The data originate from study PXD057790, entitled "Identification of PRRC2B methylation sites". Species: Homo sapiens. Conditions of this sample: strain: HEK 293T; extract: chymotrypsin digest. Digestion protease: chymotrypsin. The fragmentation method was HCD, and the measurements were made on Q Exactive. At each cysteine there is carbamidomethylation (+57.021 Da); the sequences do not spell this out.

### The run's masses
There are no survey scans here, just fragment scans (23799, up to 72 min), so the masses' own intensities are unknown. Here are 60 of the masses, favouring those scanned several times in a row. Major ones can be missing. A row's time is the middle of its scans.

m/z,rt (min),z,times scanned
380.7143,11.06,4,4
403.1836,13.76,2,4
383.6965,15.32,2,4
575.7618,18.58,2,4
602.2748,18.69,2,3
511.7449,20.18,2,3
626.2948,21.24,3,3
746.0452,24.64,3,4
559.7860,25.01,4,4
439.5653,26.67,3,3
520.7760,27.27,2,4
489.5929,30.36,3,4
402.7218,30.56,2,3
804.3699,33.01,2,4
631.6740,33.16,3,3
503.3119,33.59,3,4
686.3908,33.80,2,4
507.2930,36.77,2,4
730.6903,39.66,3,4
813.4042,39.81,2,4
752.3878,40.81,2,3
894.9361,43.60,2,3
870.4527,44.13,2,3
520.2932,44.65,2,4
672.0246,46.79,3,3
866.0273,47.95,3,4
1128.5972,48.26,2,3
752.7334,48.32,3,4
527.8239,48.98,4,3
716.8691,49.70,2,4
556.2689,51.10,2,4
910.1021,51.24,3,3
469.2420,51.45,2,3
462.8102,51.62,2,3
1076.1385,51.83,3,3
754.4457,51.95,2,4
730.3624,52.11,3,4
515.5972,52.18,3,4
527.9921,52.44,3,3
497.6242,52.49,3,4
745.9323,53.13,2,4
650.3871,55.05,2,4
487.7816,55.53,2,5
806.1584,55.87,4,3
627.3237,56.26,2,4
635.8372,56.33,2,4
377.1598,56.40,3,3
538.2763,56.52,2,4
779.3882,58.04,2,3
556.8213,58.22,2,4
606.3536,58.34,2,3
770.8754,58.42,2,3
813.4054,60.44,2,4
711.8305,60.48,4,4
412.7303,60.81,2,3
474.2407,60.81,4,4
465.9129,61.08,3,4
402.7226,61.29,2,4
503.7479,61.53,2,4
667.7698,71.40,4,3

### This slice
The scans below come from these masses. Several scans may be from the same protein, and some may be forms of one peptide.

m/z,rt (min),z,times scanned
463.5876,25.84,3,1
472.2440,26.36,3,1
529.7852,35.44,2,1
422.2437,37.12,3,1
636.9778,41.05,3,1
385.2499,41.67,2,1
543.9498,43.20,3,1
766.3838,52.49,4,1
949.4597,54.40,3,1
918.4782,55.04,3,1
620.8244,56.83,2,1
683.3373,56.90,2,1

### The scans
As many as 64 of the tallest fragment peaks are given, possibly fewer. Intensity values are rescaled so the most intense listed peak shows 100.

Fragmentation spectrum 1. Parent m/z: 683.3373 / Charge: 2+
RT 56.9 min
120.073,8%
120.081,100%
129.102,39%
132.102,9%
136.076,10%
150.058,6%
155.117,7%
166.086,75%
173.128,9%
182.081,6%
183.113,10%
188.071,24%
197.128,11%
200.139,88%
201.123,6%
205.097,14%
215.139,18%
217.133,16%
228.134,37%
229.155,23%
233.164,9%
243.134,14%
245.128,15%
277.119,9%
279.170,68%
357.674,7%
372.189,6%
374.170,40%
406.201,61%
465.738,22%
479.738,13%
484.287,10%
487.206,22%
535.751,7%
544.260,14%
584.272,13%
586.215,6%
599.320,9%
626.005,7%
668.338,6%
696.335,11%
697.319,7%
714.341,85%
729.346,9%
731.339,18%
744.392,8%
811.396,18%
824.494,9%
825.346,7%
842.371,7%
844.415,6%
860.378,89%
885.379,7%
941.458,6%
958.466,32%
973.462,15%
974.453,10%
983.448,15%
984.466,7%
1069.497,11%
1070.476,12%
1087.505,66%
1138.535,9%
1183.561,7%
Ion assignments: 120.08 imm. F | 166.09 y1 | 200.14 a2 | 215.14 EL-CO internal | 217.13 PF-CO internal | 228.13 b2 | 243.13 EL internal | 245.13 PF internal | 277.12 FE internal | 279.17 y2 | 357.67 b6²⁺ | 372.19 KQD internal | 374.17 PFE internal | 406.20 b7²⁺ | 479.74 b8²⁺ | 484.29 b4 | 544.26 b9²⁺ | 599.32 b5 | 696.34 b6-H2O | 697.32 b6-NH3 | 714.34 b6 | 811.40 b7 | 958.47 b8 | 1069.50 b9-H2O | 1070.48 b9-NH3 | 1087.51 b9 | 1138.54 y9 | 1183.56 b10-NH3
Call: NIKQDDPFELF
Match confidence: almost certain

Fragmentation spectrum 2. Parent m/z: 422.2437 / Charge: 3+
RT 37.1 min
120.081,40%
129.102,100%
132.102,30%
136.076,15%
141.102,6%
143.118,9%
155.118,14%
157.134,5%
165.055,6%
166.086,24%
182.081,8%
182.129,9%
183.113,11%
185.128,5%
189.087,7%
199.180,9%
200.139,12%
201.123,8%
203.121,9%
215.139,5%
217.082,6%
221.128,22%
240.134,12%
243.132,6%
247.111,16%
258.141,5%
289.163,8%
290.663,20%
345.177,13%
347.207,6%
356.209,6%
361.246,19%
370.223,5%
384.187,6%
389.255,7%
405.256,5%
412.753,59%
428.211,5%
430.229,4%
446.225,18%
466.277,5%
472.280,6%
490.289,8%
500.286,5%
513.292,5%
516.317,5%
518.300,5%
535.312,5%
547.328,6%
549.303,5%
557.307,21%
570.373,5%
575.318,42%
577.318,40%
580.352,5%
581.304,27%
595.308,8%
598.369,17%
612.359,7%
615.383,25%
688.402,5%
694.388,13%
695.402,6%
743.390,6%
Ion assignments: 120.08 imm. F | 132.10 y1 | 215.14 y2-H2O | 289.16 y5²⁺ | 345.18 SEK internal | 361.25 y3 | 389.26 b3 | 430.23 y8-NH3²⁺ | 446.23 SEKT internal | 472.28 y4-H2O | 490.29 y4 | 500.29 b4-H2O | 518.30 b4 | 547.33 a5 | 557.31 b5-H2O | 575.32 b5 | 577.32 y5 | 688.40 b6
Call: KFIEGISEKTL
Match confidence: almost certain

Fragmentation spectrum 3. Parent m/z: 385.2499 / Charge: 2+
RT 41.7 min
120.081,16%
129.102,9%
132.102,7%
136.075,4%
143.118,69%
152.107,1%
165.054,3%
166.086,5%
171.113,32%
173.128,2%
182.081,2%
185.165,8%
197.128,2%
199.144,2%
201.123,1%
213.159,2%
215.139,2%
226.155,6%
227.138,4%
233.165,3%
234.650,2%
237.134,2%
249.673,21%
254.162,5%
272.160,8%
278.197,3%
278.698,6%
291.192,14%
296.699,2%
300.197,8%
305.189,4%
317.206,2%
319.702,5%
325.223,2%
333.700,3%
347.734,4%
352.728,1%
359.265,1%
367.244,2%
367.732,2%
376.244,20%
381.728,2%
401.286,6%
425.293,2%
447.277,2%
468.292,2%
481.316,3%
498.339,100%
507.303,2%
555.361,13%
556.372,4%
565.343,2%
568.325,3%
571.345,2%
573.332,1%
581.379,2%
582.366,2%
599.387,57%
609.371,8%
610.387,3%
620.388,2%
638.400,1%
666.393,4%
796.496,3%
Ion assignments: 132.10 y1 | 143.12 a2 | 171.11 b2 | 197.13 LT-H2O internal | 215.14 LT internal | 249.67 y4²⁺ | 254.16 PR internal | 272.16 b3 | 291.19 y5-H2O²⁺ | 300.20 y5²⁺ | 319.70 b6²⁺ | 347.73 y6-H2O²⁺ | 367.24 PRL internal | 376.24 p-H2O²⁺ | 401.29 y3 | 468.29 LTPR internal | 481.32 y4-NH3 | 498.34 y4 | 507.30 b5-H2O | 581.38 y5-H2O | 582.37 y5-NH3 | 599.39 y5 | 620.39 b6-H2O | 638.40 b6
Call: GLTPRLL
Match confidence: highly likely

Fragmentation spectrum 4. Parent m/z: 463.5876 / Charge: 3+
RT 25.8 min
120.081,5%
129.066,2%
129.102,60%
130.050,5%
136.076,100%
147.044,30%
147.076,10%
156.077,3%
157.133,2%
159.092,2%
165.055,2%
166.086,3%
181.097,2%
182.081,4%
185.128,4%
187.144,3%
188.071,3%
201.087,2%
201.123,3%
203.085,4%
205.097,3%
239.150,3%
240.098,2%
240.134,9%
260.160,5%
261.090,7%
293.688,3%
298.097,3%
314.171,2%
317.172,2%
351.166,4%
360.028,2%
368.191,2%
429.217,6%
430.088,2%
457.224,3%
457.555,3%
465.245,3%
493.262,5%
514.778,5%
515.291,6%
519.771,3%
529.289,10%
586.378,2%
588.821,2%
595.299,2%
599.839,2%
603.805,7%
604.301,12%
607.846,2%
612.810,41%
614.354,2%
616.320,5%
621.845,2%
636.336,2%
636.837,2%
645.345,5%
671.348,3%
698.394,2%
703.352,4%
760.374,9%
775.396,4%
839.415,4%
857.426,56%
Ion assignments: 129.07 y1-H2O | 130.05 y1-NH3 | 147.08 y1 | 201.12 b2 | 429.22 y7-NH3²⁺ | 514.78 b9²⁺ | 515.29 b5 | 621.85 b11²⁺ | 636.34 y11-H2O²⁺ | 636.84 y11-NH3²⁺ | 645.35 y11²⁺ | 775.40 y6 | 857.43 y7-NH3
Call: VTRASVEERITQ
Match confidence: almost certain

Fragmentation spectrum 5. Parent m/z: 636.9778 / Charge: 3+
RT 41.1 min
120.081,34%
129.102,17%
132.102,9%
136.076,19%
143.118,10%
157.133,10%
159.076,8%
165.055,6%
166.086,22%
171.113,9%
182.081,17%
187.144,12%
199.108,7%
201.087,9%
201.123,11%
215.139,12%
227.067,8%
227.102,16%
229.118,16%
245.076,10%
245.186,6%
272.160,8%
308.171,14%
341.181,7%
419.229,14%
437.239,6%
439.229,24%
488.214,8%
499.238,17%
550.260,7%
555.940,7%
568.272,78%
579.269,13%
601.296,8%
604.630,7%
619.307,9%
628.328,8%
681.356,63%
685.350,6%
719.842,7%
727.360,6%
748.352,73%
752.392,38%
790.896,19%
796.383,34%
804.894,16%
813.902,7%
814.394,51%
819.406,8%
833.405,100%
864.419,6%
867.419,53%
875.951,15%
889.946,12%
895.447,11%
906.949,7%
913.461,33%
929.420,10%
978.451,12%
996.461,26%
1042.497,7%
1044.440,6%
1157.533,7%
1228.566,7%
Ion assignments: 136.08 imm. Y | 182.08 y1 | 201.12 a2 | 227.07 ED-H2O internal | 229.12 b2 | 245.08 ED internal | 341.18 y5²⁺ | 439.23 y3 | 550.26 y4-H2O | 568.27 y4 | 579.27 b11²⁺ | 628.33 PKDTSV internal | 681.36 y5 | 727.36 b7 | 752.39 y6 | 796.38 b8-H2O | 804.89 b15-H2O²⁺ | 813.90 b15²⁺ | 814.39 b8 | 864.42 b16²⁺ | 867.42 y7 | 895.45 b9-H2O | 913.46 b9 | 978.45 y8-H2O | 996.46 y8 | 1042.50 b10 | 1157.53 b11 | 1228.57 b12
Call: IDGPKDTSVEDALERTY
Match confidence: almost certain

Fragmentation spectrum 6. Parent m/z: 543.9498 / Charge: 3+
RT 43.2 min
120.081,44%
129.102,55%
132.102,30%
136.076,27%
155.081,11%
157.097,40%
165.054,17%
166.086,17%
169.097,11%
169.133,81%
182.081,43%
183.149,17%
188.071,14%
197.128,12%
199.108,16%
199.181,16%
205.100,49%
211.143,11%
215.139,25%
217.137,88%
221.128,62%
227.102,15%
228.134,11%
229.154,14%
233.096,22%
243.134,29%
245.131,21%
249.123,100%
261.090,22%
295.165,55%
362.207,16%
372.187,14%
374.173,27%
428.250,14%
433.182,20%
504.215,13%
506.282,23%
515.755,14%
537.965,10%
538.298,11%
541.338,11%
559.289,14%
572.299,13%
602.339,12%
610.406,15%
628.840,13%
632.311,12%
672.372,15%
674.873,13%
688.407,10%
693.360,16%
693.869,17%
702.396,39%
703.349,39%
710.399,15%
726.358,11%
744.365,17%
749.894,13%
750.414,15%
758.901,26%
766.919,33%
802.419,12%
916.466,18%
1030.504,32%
Ion assignments: 136.08 imm. Y | 182.08 y1 | 217.14 a2 | 245.13 b2 | 374.17 b3 | 433.18 y4 | 504.22 y5 | 515.76 y10²⁺ | 572.30 y11²⁺ | 628.84 y12²⁺ | 632.31 y6 | 693.36 y13²⁺ | 703.35 y7 | 802.42 y8 | 916.47 y9 | 1030.50 y10
Call: IMELINNVAKAHGGY
Match confidence: almost certain

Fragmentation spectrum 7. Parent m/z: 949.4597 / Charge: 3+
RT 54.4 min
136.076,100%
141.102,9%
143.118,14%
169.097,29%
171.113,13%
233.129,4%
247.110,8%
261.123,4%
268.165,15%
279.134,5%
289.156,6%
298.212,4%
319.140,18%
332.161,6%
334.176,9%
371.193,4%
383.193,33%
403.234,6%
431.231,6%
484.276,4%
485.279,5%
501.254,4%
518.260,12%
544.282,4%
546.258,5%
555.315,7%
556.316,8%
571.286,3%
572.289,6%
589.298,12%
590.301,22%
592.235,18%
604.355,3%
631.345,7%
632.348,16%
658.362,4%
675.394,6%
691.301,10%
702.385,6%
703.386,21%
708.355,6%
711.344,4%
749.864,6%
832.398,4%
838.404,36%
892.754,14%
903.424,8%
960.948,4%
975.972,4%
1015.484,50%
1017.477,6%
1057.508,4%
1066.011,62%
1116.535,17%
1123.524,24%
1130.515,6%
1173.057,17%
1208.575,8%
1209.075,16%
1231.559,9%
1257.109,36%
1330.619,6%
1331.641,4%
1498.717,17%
Ion assignments: 136.08 imm. Y | 141.10 PA-CO internal | 143.12 a2 | 169.10 PA internal | 171.11 b2 | 233.13 YP-CO internal | 261.12 YP internal | 268.17 PAV internal | 319.14 y2 | 332.16 YPA internal | 334.18 b3 | 383.19 PAVD internal | 403.23 a4 | 431.23 b4 | 592.24 y5 | 691.30 y6 | 838.40 y23³⁺ | 892.75 y24³⁺ | 903.42 y16²⁺ | 960.95 y17²⁺ | 1015.48 y9 | 1017.48 y18²⁺ | 1066.01 y19²⁺ | 1123.52 y20²⁺ | 1130.52 y10 | 1173.06 y21²⁺ | 1208.58 y22²⁺ | 1209.08 y22²⁺ iso1 | 1257.11 y23²⁺
Call: GIYPAVDPLDSTSRIMDPNIVGSEHY
Match confidence: almost certain

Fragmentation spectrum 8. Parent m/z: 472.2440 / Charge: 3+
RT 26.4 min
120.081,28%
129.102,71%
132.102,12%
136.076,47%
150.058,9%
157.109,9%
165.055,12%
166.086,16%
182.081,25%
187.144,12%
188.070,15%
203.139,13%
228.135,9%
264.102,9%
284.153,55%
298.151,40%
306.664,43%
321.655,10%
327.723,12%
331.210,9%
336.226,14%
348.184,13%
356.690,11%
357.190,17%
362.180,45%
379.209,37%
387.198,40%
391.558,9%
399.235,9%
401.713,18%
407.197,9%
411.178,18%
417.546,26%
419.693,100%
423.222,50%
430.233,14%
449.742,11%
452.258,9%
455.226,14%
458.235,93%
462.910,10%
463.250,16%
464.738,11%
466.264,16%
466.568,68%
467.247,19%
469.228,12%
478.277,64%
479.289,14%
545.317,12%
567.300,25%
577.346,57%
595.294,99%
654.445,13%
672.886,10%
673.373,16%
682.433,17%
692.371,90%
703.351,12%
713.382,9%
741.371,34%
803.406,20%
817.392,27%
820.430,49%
Ion assignments: 120.08 imm. F | 166.09 y1 | 298.15 b5²⁺ | 362.18 b6²⁺ | 379.21 y3 | 387.20 b3 | 401.71 y7-H2O²⁺ | 411.18 b7-NH3²⁺ | 419.69 b7²⁺ | 458.24 b4 | 466.57 p-NH3³⁺ | 469.23 b8²⁺ | 478.28 y4 | 567.30 a5 | 577.35 y5 | 595.29 b5 | 692.37 y6 | 803.41 y7-NH3 | 820.43 y7
Call: RTEAHQDVVGRF
Match confidence: almost certain

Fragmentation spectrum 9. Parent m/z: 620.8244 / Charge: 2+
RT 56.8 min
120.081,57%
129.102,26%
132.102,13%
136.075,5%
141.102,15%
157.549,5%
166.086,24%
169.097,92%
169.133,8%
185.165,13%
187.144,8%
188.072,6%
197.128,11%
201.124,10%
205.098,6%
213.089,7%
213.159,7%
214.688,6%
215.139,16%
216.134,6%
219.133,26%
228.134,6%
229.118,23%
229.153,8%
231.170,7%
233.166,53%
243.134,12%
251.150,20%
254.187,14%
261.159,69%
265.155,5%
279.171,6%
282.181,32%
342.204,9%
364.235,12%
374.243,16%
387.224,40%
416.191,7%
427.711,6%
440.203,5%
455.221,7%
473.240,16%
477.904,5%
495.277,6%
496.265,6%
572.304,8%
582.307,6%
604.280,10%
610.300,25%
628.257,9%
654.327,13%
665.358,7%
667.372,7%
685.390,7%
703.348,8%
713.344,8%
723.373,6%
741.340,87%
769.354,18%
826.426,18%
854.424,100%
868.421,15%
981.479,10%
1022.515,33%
Ion assignments: 201.12 y2-H2O | 219.13 y2 | 251.15 b2 | 282.18 IPA internal | 364.24 b3 | 387.22 y4 | 427.71 b7²⁺ | 473.24 LIMD internal | 495.28 b4 | 582.31 a5 | 610.30 b5 | 713.34 a6 | 741.34 b6 | 826.43 a7 | 854.42 b7 | 1022.52 b9
Call: HLIMDMIPAIS
Match confidence: almost certain

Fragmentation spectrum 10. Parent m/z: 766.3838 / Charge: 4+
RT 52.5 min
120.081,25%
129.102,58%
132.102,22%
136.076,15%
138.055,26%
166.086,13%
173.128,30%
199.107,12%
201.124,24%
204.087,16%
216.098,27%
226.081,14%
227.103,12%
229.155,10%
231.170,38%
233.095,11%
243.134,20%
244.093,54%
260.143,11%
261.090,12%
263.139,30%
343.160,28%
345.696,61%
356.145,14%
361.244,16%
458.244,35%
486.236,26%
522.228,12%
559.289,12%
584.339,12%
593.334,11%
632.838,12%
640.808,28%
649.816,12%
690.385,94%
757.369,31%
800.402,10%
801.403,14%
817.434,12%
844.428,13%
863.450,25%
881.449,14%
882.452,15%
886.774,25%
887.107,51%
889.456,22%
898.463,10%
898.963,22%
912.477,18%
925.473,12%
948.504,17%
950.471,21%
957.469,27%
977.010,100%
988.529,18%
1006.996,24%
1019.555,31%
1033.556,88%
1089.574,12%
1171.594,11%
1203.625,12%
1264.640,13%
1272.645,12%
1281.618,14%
Ion assignments: 132.10 y1 | 216.10 a2 | 226.08 b2-H2O | 244.09 b2 | 343.16 b3 | 345.70 y6²⁺ | 361.24 y3 | 458.24 PTMK internal | 559.29 PTMKT internal | 593.33 y5 | 640.81 b11-H2O²⁺ | 649.82 b11²⁺ | 690.39 y6 | 882.45 y16²⁺ | 912.48 b8 | 950.47 y8 | 957.47 b17²⁺ | 1007.00 b18²⁺
Call: NEVQEKAIEEQMVAAKDVVMEPTMKTL with an M+1 precursor
Match confidence: highly likely

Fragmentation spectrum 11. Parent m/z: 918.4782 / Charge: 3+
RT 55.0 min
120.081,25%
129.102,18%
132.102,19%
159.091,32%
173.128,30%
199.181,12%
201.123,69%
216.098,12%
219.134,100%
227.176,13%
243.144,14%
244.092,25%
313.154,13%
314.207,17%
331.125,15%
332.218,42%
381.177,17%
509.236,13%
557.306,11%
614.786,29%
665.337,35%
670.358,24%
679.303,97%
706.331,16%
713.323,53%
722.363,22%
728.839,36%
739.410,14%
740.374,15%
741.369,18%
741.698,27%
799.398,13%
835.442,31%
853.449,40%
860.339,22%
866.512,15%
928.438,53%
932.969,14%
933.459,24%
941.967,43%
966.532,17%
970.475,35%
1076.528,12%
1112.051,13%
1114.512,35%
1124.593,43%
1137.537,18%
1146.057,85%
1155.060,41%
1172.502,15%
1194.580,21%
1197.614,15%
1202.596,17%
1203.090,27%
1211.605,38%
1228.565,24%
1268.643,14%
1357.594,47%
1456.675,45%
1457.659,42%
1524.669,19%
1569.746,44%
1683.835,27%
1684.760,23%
Ion assignments: 132.10 y1 | 159.09 imm. W | 199.18 a2 | 201.12 y2-H2O | 216.10 NE-CO internal | 219.13 y2 | 227.18 b2 | 243.14 NK internal | 244.09 NE internal | 314.21 y3-H2O | 332.22 y3 | 614.79 b10²⁺ | 670.36 b6 | 679.30 b11²⁺ | 728.84 b12²⁺ | 799.40 b7 | 928.44 b8 | 932.97 b16-H2O²⁺ | 933.46 b16-NH3²⁺ | 941.97 b16²⁺ | 970.48 b17²⁺ | 1114.51 b9 | 1146.06 b21-H2O²⁺ | 1155.06 b21²⁺ | 1202.60 b22-H2O²⁺ | 1203.09 b22-NH3²⁺ | 1211.61 b22²⁺ | 1228.57 b10 | 1357.59 b11 | 1456.68 b12 | 1569.75 b13
Call: IIRGDDEEWNEVLNKAGPNASIISL
Match confidence: almost certain

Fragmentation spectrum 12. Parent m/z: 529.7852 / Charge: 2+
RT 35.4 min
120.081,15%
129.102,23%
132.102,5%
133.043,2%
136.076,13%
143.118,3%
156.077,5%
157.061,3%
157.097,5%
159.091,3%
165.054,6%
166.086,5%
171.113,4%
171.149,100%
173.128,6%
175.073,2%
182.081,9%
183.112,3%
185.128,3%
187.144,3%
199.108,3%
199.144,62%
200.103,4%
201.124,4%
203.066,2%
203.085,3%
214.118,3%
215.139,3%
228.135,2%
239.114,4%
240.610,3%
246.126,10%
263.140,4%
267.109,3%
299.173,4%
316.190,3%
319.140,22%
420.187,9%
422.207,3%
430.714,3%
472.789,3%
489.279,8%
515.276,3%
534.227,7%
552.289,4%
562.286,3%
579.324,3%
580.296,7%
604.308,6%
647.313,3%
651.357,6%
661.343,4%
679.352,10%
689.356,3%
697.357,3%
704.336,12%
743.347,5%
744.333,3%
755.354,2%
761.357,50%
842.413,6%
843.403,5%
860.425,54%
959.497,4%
Ion assignments: 129.10 VG-CO internal | 136.08 imm. Y | 143.12 GL-CO internal | 157.10 VG internal | 171.11 GL internal | 171.15 a2 | 182.08 y1 | 199.14 b2 | 214.12 VGG internal | 228.14 LN internal | 239.11 TH internal | 319.14 y2 | 420.19 y3 | 422.21 y8-NH3²⁺ | 430.71 y8²⁺ | 534.23 y4 | 647.31 y5 | 704.34 y6 | 743.35 y7-H2O | 744.33 y7-NH3 | 761.36 y7 | 842.41 y8-H2O | 843.40 y8-NH3 | 860.43 y8 | 959.50 y9
Call: VVVGGLNTHY
Match confidence: almost certain

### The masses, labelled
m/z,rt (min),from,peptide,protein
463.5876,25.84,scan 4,VTRASVEERITQ,CHD4 (or a close relative)
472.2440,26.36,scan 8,RTEAHQDVVGRF,NAT10
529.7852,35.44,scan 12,VVVGGLNTHY,MRPL24
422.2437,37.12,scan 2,KFIEGISEKTL,NAT10
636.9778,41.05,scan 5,IDGPKDTSVEDALERTY,MRPL24
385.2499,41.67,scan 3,GLTPRLL,NAT10
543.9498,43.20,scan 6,IMELINNVAKAHGGY,ATP5F1B
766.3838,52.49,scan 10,NEVQEKAIEEQMVAAKDVVMEPTMKTL with an M+1 precursor,NAT10
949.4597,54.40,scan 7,GIYPAVDPLDSTSRIMDPNIVGSEHY,ATP5F1B
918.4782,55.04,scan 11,IIRGDDEEWNEVLNKAGPNASIISL,NAT10
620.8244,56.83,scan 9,HLIMDMIPAIS,NAT10
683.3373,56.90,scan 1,NIKQDDPFELF,NAT10

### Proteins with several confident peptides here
- Scans 1, 2, 3, 8, 9, 10 and 11: 7 peptides of RNA cytidine acetyltransferase (NAT10, Q9H0A0). These scans cover residues 86-96, 172-183, 266-276, 714-720, 836-846, 907-933 and 964-988 of its 1025 residues.
- Scans 5 and 12: 2 peptides of Large ribosomal subunit protein uL24m (MRPL24, Q96A35). These scans cover residues 86-95 and 171-187 of its 216 residues.
- Scans 6 and 7: 2 peptides of ATP synthase F(1) complex subunit beta, mitochondrial (ATP5F1B, P06576). These scans cover residues 216-230 and 393-418 of its 529 residues.